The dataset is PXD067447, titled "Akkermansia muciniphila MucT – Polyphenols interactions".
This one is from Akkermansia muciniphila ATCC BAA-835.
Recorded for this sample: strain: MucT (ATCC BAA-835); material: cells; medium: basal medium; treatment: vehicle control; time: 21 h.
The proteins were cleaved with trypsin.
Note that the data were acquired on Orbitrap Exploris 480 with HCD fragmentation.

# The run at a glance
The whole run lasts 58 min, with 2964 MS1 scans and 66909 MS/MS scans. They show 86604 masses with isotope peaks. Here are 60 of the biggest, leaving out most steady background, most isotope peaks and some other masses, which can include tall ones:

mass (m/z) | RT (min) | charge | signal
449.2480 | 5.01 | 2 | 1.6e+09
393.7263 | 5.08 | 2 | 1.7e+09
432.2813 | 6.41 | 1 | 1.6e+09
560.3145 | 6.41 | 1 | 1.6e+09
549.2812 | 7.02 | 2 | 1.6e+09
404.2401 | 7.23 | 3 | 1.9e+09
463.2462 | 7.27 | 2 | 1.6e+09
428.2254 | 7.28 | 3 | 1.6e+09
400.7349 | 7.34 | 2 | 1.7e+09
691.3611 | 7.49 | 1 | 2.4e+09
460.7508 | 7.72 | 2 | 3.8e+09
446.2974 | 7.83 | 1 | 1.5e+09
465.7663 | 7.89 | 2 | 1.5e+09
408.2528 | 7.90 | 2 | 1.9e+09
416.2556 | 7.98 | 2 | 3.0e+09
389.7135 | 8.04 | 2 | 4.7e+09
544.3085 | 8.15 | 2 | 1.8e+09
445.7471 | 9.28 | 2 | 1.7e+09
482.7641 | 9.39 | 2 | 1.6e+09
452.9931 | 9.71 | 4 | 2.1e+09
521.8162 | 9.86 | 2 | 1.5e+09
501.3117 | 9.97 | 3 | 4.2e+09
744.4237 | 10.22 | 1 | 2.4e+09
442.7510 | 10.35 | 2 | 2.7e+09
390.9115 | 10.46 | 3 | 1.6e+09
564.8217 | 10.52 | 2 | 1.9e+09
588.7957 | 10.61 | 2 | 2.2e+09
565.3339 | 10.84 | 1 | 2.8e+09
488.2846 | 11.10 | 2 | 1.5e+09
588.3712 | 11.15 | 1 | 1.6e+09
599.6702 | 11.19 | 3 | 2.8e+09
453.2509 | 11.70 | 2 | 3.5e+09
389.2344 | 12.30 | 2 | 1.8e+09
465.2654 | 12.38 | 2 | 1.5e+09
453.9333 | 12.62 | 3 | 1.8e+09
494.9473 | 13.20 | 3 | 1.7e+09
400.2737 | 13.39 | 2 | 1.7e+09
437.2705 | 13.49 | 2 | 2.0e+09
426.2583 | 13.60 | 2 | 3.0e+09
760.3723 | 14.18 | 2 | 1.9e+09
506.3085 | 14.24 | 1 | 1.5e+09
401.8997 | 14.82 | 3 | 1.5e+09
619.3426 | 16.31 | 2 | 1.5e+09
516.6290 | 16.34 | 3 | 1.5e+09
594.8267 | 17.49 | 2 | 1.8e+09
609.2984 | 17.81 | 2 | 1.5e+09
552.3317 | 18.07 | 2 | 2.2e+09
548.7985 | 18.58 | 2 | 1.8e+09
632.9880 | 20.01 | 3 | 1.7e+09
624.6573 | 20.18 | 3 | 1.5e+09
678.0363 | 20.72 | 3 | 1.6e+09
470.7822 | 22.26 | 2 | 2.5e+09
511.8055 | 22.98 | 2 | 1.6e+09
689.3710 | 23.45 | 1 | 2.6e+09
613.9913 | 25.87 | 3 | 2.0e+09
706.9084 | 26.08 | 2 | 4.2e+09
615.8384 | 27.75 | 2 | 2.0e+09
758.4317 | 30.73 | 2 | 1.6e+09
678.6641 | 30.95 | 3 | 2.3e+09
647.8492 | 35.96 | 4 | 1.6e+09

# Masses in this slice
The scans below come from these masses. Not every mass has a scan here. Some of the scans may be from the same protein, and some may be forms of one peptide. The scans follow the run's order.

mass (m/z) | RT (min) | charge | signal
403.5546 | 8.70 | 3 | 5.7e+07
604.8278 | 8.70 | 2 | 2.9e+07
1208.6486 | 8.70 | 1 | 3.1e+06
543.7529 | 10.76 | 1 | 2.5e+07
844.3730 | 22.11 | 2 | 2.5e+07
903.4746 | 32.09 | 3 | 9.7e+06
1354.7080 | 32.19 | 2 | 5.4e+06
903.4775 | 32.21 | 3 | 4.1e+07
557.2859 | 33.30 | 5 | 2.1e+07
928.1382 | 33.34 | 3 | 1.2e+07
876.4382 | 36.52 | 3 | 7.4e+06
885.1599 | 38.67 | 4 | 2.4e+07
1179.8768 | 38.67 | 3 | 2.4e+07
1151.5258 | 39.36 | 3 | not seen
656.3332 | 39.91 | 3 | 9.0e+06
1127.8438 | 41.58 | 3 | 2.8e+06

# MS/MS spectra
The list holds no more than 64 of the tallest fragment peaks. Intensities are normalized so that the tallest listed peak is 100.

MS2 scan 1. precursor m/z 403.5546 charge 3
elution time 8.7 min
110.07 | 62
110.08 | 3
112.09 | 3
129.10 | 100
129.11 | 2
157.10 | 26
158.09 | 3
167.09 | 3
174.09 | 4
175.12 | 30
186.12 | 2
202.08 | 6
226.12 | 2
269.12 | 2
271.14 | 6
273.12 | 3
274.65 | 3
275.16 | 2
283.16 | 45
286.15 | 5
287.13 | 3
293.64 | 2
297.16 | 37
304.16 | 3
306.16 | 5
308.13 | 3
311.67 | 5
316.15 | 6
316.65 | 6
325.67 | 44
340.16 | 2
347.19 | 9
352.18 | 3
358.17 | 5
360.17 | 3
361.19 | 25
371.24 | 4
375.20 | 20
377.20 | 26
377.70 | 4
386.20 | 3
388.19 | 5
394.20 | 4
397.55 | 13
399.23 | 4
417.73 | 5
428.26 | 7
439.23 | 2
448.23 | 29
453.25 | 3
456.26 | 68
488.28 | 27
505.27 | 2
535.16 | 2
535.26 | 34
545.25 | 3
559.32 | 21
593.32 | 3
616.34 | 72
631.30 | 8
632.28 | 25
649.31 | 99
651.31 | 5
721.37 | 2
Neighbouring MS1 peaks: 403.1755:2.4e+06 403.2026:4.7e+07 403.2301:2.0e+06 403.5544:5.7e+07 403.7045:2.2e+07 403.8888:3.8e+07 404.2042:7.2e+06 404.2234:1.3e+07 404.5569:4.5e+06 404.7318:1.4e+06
Peptide: REIGHGALAER, 99%
From: Polyribonucleotide nucleotidyltransferase (pnp, B2UNA9)
Annotated peaks: y1 175.12 | y2 304.16 | y3 375.20 | y4 488.28 | y5 559.32 | y6 616.34 | b2 286.15 | b3 399.23 | b4 456.26 | b5 593.32 | b5++ 297.16 | b6++ 325.67 | b7 721.37 | b7++ 361.19 | b8++ 417.73 | b9++ 453.25 | y1-NH3 158.09 | y2-NH3 287.13 | y3-NH3 358.17 | b2-NH3 269.12 | b4-NH3 439.23 | b7-H2O++ 352.18 | a1 129.11 | a3 371.24 | a4 428.26 | precursor-H2O+++ 397.55 | imm. H 110.07 | imm. R-NH3 112.09
Probable co-eluting peptide: GVNSAAMR [z=2] - b2 157.10 | b3 271.14 | y2 306.16 | y3 377.20 | y4 448.23 | y5 535.26 | y6 649.31

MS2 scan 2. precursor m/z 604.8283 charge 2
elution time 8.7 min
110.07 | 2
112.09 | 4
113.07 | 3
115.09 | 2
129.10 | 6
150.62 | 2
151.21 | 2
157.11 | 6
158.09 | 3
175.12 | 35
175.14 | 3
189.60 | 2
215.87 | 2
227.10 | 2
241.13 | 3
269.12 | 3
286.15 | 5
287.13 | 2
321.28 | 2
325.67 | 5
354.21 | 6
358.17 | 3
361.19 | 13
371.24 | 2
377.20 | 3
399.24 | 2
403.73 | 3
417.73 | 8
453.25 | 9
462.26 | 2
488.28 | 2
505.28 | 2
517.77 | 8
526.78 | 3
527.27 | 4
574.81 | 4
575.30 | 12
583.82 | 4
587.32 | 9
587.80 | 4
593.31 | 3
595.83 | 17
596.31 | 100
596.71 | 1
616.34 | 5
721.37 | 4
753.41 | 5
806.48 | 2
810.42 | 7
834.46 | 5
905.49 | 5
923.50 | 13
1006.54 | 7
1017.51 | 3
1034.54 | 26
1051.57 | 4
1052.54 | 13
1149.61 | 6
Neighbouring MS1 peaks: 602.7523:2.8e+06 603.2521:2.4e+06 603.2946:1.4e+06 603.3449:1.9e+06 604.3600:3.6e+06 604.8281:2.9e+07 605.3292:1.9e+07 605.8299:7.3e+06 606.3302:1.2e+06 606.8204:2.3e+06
Same neutral mass as scan 1, in a different charge state and at about the same time. Recurring here: scan 1's b6++, b7, b7++, b8++, b9++, y1, y4 and y6.
Peptide: REIGHGALAER, 99%
From: Polyribonucleotide nucleotidyltransferase (pnp, B2UNA9)
Annotated peaks: y1 175.12 | y4 488.28 | y6 616.34 | y7++ 377.20 | y8 810.42 | y9 923.50 | y9++ 462.26 | y10 1052.54 | b2 286.15 | b5 593.31 | b6++ 325.67 | b7 721.37 | b7++ 361.19 | b8 834.46 | b8++ 417.73 | b9 905.49 | b9++ 453.25 | b10 1034.54 | b10++ 517.77 | y1-H2O 157.11 | y1-NH3 158.09 | y2-NH3 287.13 | y3-NH3 358.17 | b2-NH3 269.12 | b5-H2O 575.30 | b10-NH3 1017.51 | a3 371.24 | a10 1006.54 | precursor-H2O++ 595.83 | precursor-NH3++ 596.31 | imm. H 110.07 | imm. R-NH3 112.09

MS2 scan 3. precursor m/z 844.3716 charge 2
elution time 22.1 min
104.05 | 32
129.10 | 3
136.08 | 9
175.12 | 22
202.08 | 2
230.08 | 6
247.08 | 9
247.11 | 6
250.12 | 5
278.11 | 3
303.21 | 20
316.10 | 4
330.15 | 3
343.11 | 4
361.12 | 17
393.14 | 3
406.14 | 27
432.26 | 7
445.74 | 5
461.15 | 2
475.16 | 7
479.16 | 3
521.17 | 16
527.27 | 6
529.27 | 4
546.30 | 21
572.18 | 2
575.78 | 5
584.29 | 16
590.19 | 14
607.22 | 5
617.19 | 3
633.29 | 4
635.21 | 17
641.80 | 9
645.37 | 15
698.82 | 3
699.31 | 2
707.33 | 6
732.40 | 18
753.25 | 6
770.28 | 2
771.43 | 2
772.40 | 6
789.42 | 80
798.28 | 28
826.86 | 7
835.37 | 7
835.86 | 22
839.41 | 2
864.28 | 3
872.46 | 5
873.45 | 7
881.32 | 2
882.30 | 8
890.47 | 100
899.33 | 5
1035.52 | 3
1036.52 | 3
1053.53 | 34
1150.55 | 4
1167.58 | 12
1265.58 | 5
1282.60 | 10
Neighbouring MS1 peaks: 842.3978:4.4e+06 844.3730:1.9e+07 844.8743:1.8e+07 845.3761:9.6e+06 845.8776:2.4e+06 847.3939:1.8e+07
Peptide: (-17.03)-QYMDNYTGSVNEKR, 99%
From: Polyribonucleotide nucleotidyltransferase (pnp, B2UNA9)
Annotated peaks: y1 175.12 | y2 303.21 | y3 432.26 | y4 546.30 | y5 645.37 | y6 732.40 | y7 789.42 | y8 890.47 | y8++ 445.74 | y9 1053.53 | y9++ 527.27 | y10 1167.58 | y10++ 584.29 | y11 1282.60 | y11++ 641.80 | y12++ 707.33 | b3 406.14 | b4 521.17 | b5 635.21 | b6 798.28 | b7 899.33 | y4-NH3 529.27 | y7-NH3 772.40 | y8-H2O 872.46 | y8-NH3 873.45 | y9-H2O 1035.52 | y10-NH3 1150.55 | y10-NH3++ 575.78 | y11-NH3 1265.58 | y11-NH3++ 633.29 | y12-NH3++ 698.82 | b7-H2O 881.32 | b7-NH3 882.30 | a2 247.11 | a5 607.22 | a6 770.28 | precursor-H2O++ 835.37 | precursor-NH3++ 835.86 | int(DN-CO) 202.08 | int(DN) 230.08 | int(MD) 247.08 | int(NY-CO) 250.12 | int(NY) 278.11 | int(MDN) 361.12 | int(DNY) 393.14 | imm. M 104.05 | imm. Y 136.08 | y9-H2O iso1 1036.52

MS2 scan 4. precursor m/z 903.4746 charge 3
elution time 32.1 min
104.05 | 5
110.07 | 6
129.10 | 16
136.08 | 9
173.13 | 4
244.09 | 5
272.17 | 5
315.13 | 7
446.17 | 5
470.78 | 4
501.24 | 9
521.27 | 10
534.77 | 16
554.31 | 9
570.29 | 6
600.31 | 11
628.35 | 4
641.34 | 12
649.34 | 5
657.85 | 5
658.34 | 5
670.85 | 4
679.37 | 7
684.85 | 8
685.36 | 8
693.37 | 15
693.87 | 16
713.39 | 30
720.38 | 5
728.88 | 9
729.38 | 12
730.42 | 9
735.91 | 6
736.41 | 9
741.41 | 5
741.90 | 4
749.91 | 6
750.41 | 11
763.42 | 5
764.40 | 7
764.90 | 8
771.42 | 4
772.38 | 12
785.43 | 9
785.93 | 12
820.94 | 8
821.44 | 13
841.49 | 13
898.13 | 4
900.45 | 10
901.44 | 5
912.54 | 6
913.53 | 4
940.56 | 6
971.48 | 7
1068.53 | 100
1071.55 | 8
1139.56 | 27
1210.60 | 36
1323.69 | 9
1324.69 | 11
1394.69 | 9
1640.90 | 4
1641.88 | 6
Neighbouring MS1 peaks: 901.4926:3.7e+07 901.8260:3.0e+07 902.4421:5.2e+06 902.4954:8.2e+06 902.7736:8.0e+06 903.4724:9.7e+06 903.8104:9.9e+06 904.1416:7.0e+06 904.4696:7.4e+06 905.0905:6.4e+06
Peptide: AGRTDVLKVMNEAIAAPAQMSPNAPR, 99%
From: Polyribonucleotide nucleotidyltransferase (pnp, B2UNA9)
Annotated peaks: y2 272.17 | y5 554.31 | y6 641.34 | y7 772.38 | y9 971.48 | y10 1068.53 | y10++ 534.77 | y11 1139.56 | y11++ 570.29 | y12 1210.60 | y13 1323.69 | b5 501.24 | b6 600.31 | b7 713.39 | b8 841.49 | b9 940.56 | b9++ 470.78 | b12++ 657.85 | b13++ 693.37 | b14++ 749.91 | b15++ 785.43 | b16++ 820.94 | b12-NH3++ 649.34 | b13-NH3++ 684.85 | int(NE) 244.09 | int(NEA) 315.13 | int(MNEA) 446.17 | imm. M 104.05 | b12++ iso1 658.34 | b13++ iso1 693.87 | b15++ iso1 785.93 | b16++ iso1 821.44 | y13 iso1 1324.69

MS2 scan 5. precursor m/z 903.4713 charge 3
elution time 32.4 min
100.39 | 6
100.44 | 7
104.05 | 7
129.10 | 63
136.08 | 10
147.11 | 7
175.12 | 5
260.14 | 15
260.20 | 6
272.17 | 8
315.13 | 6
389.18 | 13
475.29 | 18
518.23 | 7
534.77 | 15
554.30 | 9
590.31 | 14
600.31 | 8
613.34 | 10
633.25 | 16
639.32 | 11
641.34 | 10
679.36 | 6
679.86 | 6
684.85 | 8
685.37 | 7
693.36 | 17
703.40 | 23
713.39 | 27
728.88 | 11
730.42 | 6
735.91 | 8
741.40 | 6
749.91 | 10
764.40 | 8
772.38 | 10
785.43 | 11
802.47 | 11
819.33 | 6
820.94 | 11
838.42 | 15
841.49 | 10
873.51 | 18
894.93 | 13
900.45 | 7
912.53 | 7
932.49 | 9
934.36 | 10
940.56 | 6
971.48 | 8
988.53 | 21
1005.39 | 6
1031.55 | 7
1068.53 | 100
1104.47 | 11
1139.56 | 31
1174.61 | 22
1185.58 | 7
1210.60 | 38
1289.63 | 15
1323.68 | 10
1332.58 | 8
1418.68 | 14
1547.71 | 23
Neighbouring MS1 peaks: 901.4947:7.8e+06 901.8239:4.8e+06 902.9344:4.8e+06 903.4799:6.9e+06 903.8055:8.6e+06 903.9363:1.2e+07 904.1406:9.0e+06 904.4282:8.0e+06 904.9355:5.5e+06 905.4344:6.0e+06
Same precursor as scan 4 and at about the same time. Recurring here: scan 4's y6, y7, y9, y10, y10++, y11, y12 and y13.
Peptide: AGRTDVLKVMNEAIAAPAQMSPNAPR, 99%
From: Polyribonucleotide nucleotidyltransferase (pnp, B2UNA9)
Annotated peaks: y1 175.12 | y2 272.17 | y5 554.30 | y6 641.34 | y7 772.38 | y9 971.48 | y10 1068.53 | y10++ 534.77 | y11 1139.56 | y12 1210.60 | y13 1323.68 | b6 600.31 | b7 713.39 | b8 841.49 | b9 940.56 | b13++ 693.36 | b14++ 749.91 | b15++ 785.43 | b16++ 820.94 | b13-NH3++ 684.85 | b23-H2O++ 1174.61 | int(NEA) 315.13 | imm. M 104.05
Probable co-eluting peptide: MKEEDWDAVLDTNLK [z=2] - y1 147.11 | b2 260.14 | y2 260.20 | b3 389.18 | y4 475.29 | b4 518.23 | y5 590.31 | b5 633.25 | y6 703.40 | y7 802.47 | y8 873.51 | b7 934.36 | y9 988.53 | b9 1104.47 | y11 1289.63 | b11 1332.58 | y12 1418.68 | y13 1547.71

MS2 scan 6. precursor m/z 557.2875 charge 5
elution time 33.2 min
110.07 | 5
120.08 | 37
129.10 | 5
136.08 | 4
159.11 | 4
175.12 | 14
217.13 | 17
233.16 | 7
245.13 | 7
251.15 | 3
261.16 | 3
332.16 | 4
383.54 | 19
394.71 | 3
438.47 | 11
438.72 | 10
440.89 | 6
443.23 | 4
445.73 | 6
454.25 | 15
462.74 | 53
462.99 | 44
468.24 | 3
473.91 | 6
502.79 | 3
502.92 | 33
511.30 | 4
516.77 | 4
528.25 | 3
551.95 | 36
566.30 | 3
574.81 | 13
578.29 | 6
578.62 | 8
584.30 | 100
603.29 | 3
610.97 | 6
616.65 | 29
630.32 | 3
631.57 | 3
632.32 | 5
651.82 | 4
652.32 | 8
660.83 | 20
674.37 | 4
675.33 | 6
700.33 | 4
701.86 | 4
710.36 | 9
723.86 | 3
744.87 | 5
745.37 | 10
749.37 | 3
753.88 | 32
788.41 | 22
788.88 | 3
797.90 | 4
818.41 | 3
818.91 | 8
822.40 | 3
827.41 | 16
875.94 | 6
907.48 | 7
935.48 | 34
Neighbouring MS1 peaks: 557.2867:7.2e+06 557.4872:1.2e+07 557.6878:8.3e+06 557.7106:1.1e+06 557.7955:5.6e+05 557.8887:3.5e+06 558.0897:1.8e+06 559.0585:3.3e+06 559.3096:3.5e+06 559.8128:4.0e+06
Peptide: FILHYNFPPFSVGDTGRFGGQNRR, 99%
From: Polyribonucleotide nucleotidyltransferase (pnp, B2UNA9)
Annotated peaks: y1 175.12 | y10++ 574.81 | y10+++ 383.54 | y11++ 632.32 | y12++ 660.83 | y12+++ 440.89 | y13++ 710.36 | y13+++ 473.91 | y14++ 753.88 | y14+++ 502.92 | y15++ 827.41 | y15+++ 551.95 | y16++ 875.94 | y16+++ 584.30 | y17+++ 616.65 | b2 261.16 | b4 511.30 | b5 674.37 | b6 788.41 | b6++ 394.71 | b7 935.48 | b7++ 468.24 | b8++ 516.77 | y12-H2O++ 651.82 | y12-NH3++ 652.32 | y13-NH3++ 701.86 | y14-H2O++ 744.87 | y14-NH3++ 745.37 | y15-H2O++ 818.41 | y15-NH3++ 818.91 | b10-NH3++ 630.32 | a2 233.16 | a7 907.48 | int(FP-CO) 217.13 | int(FP) 245.13 | int(LH) 251.15 | int(PFS) 332.16 | imm. H 110.07 | imm. F 120.08 | imm. Y 136.08

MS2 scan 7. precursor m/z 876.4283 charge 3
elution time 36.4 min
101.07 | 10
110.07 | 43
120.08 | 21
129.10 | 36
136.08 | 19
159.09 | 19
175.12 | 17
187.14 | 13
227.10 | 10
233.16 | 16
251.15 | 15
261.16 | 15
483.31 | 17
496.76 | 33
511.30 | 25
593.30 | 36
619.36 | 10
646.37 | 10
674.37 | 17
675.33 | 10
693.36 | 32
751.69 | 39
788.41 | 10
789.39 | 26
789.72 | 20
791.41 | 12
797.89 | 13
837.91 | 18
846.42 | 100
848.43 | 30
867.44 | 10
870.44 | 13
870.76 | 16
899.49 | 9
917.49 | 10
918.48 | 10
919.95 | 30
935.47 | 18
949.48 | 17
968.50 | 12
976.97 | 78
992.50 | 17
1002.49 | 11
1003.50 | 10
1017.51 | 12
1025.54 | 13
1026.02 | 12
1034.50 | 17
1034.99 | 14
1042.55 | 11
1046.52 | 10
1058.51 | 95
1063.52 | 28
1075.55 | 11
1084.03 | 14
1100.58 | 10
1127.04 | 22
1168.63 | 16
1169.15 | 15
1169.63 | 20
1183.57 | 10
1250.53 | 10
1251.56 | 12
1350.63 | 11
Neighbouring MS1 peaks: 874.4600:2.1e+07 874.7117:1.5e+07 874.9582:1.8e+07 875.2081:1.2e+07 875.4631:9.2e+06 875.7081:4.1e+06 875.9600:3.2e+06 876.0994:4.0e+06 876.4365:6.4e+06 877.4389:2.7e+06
Peptide: FILHYNFPPFSVGDTGRFGGQNR with an M+1 precursor, 90%
From: Polyribonucleotide nucleotidyltransferase (pnp, B2UNA9)
Annotated peaks: y1 175.12 | y9 992.50 | y9++ 496.76 | y13 1350.63 | y15++ 797.89 | y16++ 846.42 | y17++ 919.95 | y18++ 976.97 | y19++ 1058.51 | y20++ 1127.04 | y20+++ 751.69 | y21++ 1183.57 | b2 261.16 | b4 511.30 | b5 674.37 | b6 788.41 | b7 935.47 | y16-NH3++ 837.91 | a2 233.16 | a4 483.31 | a5 646.37 | precursor-NH3+++ 870.44 | int(LH) 251.15 | imm. Q 101.07 | imm. H 110.07 | imm. F 120.08 | imm. Y 136.08

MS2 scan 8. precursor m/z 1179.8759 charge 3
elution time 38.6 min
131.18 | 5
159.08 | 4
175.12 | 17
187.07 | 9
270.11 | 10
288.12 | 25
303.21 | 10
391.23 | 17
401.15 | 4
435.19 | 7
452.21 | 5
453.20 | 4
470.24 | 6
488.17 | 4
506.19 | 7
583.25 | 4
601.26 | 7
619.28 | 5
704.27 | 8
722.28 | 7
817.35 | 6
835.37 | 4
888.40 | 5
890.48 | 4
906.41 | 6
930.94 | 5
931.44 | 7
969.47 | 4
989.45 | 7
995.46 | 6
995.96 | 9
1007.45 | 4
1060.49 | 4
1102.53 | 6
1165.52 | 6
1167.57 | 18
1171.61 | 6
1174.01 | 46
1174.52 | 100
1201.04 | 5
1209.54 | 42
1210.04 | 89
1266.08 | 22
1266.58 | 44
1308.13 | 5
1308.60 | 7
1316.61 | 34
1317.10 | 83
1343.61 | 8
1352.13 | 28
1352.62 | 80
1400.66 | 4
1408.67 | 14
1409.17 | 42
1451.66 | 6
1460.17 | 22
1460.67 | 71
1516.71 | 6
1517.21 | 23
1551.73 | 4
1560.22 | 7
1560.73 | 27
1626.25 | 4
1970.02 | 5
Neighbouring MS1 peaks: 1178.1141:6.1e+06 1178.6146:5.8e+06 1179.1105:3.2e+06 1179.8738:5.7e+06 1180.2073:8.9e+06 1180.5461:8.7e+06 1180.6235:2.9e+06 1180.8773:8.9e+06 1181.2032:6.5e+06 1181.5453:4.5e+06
Relative to scan 3, this peptide measures about 1849.88 Da heavier. The peaks in common include scan 3's y1, y2, y8 and y10.
Peptide: GETMSLCLATLAPMEERQYMDNYTGSVNEKR, 99%
From: Polyribonucleotide nucleotidyltransferase (pnp, B2UNA9)
Annotated peaks: y1 175.12 | y2 303.21 | y8 890.48 | y10 1167.57 | y15++ 930.94 | y16++ 995.46 | y19++ 1174.01 | y20++ 1209.54 | y21++ 1266.08 | y22++ 1316.61 | y23++ 1352.13 | y24++ 1408.67 | y25++ 1460.17 | y26++ 1516.71 | y27++ 1560.22 | b2 187.07 | b3 288.12 | b5 506.19 | b6 619.28 | b7 722.28 | b8 835.37 | b9 906.41 | b10 1007.45 | y19-NH3++ 1165.52 | y20-NH3++ 1201.04 | y23-NH3++ 1343.61 | y25-NH3++ 1451.66 | y27-NH3++ 1551.73 | b3-H2O 270.11 | b4-H2O 401.15 | b6-H2O 601.26 | b7-H2O 704.27 | b8-H2O 817.35 | b9-H2O 888.40 | b10-H2O 989.45 | b11-H2O 1102.53 | a2 159.08 | y15++ iso1 931.44 | y16++ iso1 995.96 | y19++ iso1 1174.52 | y20++ iso1 1210.04 | y21++ iso1 1266.58 | y22++ iso1 1317.10 | y23++ iso1 1352.62 | y24++ iso1 1409.17 | y25++ iso1 1460.67

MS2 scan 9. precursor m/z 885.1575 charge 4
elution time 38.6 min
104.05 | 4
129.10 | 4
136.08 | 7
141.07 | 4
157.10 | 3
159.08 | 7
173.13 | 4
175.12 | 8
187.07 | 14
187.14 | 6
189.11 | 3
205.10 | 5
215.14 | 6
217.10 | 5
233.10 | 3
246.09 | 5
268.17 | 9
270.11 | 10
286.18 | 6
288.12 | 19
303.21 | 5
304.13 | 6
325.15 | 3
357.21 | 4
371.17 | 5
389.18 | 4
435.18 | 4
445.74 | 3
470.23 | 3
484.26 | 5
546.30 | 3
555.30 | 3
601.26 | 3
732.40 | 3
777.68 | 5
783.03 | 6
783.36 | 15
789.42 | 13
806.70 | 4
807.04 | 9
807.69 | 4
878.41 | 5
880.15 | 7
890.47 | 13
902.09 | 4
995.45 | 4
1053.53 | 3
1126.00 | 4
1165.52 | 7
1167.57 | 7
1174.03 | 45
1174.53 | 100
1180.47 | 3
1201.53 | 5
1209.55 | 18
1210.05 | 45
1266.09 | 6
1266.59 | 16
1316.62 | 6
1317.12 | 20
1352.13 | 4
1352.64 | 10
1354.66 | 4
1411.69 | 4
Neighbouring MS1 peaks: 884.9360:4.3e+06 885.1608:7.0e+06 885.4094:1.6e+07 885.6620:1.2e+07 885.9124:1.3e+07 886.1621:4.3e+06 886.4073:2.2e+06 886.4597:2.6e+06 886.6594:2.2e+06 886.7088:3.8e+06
The same neutral mass as scan 8, at another charge and at about the same time. Shared peaks include that scan's y8, y10, y16++, y19++, y20++, y21++, y22++ and y23++.
Peptide: GETMSLCLATLAPMEERQYMDNYTGSVNEKR, 99%
From: Polyribonucleotide nucleotidyltransferase (pnp, B2UNA9)
Annotated peaks: y1 175.12 | y2 303.21 | y4 546.30 | y6 732.40 | y7 789.42 | y8 890.47 | y8++ 445.74 | y9 1053.53 | y10 1167.57 | y16++ 995.45 | y19++ 1174.03 | y19+++ 783.03 | y20++ 1209.55 | y20+++ 806.70 | y21++ 1266.09 | y22++ 1316.62 | y23++ 1352.13 | b2 187.07 | b3 288.12 | y19-NH3++ 1165.52 | b3-H2O 270.11 | b6-H2O 601.26 | a2 159.08 | int(LAT-H2O) 268.17 | int(LAT) 286.18 | int(SLC) 304.13 | int(ATLA) 357.21 | imm. M 104.05 | imm. Y 136.08 | y19+++ iso1 783.36 | y20+++ iso1 807.04 | y19++ iso1 1174.53 | y20++ iso1 1210.05 | y21++ iso1 1266.59 | y23++ iso1 1352.64

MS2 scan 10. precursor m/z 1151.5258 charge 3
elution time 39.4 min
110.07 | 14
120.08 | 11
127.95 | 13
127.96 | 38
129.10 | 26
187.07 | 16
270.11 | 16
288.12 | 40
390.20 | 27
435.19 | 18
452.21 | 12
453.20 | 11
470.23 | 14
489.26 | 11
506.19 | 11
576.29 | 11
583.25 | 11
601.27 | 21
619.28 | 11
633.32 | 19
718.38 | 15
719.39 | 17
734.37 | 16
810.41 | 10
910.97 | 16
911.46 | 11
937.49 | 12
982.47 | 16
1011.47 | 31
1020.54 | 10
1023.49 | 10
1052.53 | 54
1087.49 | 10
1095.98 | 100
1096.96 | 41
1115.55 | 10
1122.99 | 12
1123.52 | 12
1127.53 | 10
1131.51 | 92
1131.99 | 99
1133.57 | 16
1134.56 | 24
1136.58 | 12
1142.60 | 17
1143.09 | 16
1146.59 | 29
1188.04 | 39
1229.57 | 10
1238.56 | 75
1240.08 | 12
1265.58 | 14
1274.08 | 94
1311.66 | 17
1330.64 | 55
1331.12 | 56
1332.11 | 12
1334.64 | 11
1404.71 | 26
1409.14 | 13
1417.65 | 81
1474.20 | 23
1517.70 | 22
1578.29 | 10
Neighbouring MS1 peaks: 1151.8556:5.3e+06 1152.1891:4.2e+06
Compared with scan 9, the neutral mass is about 85.05 Da lighter. Recurring here: that scan's b2 and b3. Shifted by that mass, divided by the ion's charge: that scan's y19++ to 1131.51, y22++ to 1274.08.
Peptide: GETMSLC(+71.04)LATLAPMEERQYMDNYTGSVNEK, 90%
From: Polyribonucleotide nucleotidyltransferase (pnp, B2UNA9)
Annotated peaks: y3 390.20 | y4 489.26 | y5 576.29 | y6 633.32 | y7 734.37 | y9 1011.47 | y18++ 1095.98 | y19++ 1131.51 | y20++ 1188.04 | y21++ 1238.56 | y22++ 1274.08 | y23++ 1330.64 | y24++ 1417.65 | y25++ 1474.20 | y26++ 1517.70 | b2 187.07 | b3 288.12 | b5 506.19 | b6 619.28 | y1-H2O 129.10 | y19-NH3++ 1122.99 | y21-H2O++ 1229.57 | y22-NH3++ 1265.58 | y24-NH3++ 1409.14 | b3-H2O 270.11 | b6-H2O 601.27

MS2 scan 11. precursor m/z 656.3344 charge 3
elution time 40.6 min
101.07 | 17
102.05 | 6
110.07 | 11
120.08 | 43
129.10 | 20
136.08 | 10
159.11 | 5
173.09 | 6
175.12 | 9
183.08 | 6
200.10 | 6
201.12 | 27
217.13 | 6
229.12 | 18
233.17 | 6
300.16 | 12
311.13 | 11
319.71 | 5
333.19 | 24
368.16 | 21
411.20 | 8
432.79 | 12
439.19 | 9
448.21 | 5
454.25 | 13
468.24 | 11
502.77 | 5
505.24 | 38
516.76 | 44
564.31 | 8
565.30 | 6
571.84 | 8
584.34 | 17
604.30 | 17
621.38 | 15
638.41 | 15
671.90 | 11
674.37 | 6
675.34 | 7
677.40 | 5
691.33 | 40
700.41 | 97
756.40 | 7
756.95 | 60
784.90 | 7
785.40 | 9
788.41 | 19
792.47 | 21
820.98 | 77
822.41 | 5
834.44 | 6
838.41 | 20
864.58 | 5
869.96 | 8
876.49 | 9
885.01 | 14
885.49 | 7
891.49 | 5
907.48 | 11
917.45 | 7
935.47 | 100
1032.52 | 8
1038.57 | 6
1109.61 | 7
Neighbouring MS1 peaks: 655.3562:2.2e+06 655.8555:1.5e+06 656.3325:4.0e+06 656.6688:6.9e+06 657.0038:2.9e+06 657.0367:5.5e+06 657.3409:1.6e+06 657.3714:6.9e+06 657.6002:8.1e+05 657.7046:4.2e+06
Relative to scan 6, the neutral mass is about 815.42 Da lighter. Shared peaks include scan 6's b5, b6, b7, b7++, b8++ and y1.
Peptide: FILHYNFPPFSVGDTGR, 99%
From: Polyribonucleotide nucleotidyltransferase (pnp, B2UNA9)
Annotated peaks: y1 175.12 | y3 333.19 | y4 448.21 | y5 505.24 | y6 604.30 | y7 691.33 | y8 838.41 | b5 674.37 | b6 788.41 | b7 935.47 | b7++ 468.24 | b8 1032.52 | b8++ 516.76 | b9++ 565.30 | b7-H2O 917.45 | a2 233.17 | a7 907.48 | imm. H 110.07 | imm. F 120.08 | imm. Y 136.08

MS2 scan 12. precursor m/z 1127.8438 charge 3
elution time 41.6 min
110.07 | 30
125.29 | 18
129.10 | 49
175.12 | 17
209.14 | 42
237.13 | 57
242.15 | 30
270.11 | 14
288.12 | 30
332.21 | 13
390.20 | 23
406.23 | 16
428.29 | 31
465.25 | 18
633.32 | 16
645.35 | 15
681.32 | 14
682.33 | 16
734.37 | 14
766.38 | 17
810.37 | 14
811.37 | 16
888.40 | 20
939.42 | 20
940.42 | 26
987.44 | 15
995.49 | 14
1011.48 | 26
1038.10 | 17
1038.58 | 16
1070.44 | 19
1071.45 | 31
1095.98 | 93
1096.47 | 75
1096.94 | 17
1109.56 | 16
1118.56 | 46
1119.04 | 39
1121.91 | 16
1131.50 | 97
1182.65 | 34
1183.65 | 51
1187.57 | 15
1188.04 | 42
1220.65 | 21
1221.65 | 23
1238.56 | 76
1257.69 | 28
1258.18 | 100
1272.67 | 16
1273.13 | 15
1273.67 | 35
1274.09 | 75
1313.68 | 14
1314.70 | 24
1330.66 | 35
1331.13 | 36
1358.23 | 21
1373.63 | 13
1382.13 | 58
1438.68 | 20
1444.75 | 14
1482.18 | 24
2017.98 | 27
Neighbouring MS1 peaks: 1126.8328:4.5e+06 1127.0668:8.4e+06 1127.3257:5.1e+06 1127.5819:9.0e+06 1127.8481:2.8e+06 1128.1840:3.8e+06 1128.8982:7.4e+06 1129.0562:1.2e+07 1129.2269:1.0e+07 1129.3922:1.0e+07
Compared with scan 10, the neutral mass is about 71.05 Da lighter. Shared peaks include scan 10's y6, y7, y9, y18++, y19++, y20++, y21++ and y22++. Moved by the same mass, divided by the ion's charge: scan 10's y24++ to 1382.13, y25++ to 1438.68, y26++ to 1482.18.
Peptide: GETMSLCLATLAPMEERQYMDNYTGSVNEK, 90%
From: Polyribonucleotide nucleotidyltransferase (pnp, B2UNA9)
Annotated peaks: y3 390.20 | y6 633.32 | y7 734.37 | y9 1011.48 | y18++ 1095.98 | y19++ 1131.50 | y20++ 1188.04 | y21++ 1238.56 | y22++ 1274.09 | y24++ 1382.13 | y25++ 1438.68 | y26++ 1482.18 | b3 288.12 | y1-H2O 129.10 | y24-NH3++ 1373.63 | b3-H2O 270.11 | b9-H2O 888.40
Probable co-eluting peptide: HVLDSEEEMPDVLIQGWVR [z=2] - y1 175.12 | b2 237.13 | b4 465.25 | y5 645.35 | b6 681.32 | b9 1070.44

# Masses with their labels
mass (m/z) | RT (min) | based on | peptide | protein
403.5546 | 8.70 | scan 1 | REIGHGALAER | pnp
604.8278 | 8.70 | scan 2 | REIGHGALAER | pnp
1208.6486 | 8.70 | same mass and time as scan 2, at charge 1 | REIGHGALAER | pnp
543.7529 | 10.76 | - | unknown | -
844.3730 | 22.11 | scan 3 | (-17.03)-QYMDNYTGSVNEKR | pnp
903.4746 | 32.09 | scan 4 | AGRTDVLKVMNEAIAAPAQMSPNAPR | pnp
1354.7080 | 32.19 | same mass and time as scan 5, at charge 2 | AGRTDVLKVMNEAIAAPAQMSPNAPR | pnp
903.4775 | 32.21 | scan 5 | AGRTDVLKVMNEAIAAPAQMSPNAPR | pnp
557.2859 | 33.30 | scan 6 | FILHYNFPPFSVGDTGRFGGQNRR | pnp
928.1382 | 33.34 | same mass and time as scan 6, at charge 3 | FILHYNFPPFSVGDTGRFGGQNRR | pnp
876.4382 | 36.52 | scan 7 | FILHYNFPPFSVGDTGRFGGQNR with an M+1 precursor | pnp
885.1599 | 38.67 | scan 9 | GETMSLCLATLAPMEERQYMDNYTGSVNEKR | pnp
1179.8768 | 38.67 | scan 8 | GETMSLCLATLAPMEERQYMDNYTGSVNEKR | pnp
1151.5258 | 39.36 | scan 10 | GETMSLC(+71.04)LATLAPMEERQYMDNYTGSVNEK | pnp
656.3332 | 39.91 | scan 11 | FILHYNFPPFSVGDTGR | pnp
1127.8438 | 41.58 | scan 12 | GETMSLCLATLAPMEERQYMDNYTGSVNEK | pnp

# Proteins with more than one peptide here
- Scans 1, 2, 3, 4, 5, 6, 7, 8, 9, 10, 11 and 12: 8 peptides of Polyribonucleotide nucleotidyltransferase (pnp, B2UNA9). These scans cover residues 346-410 and 535-560 of its 714 residues.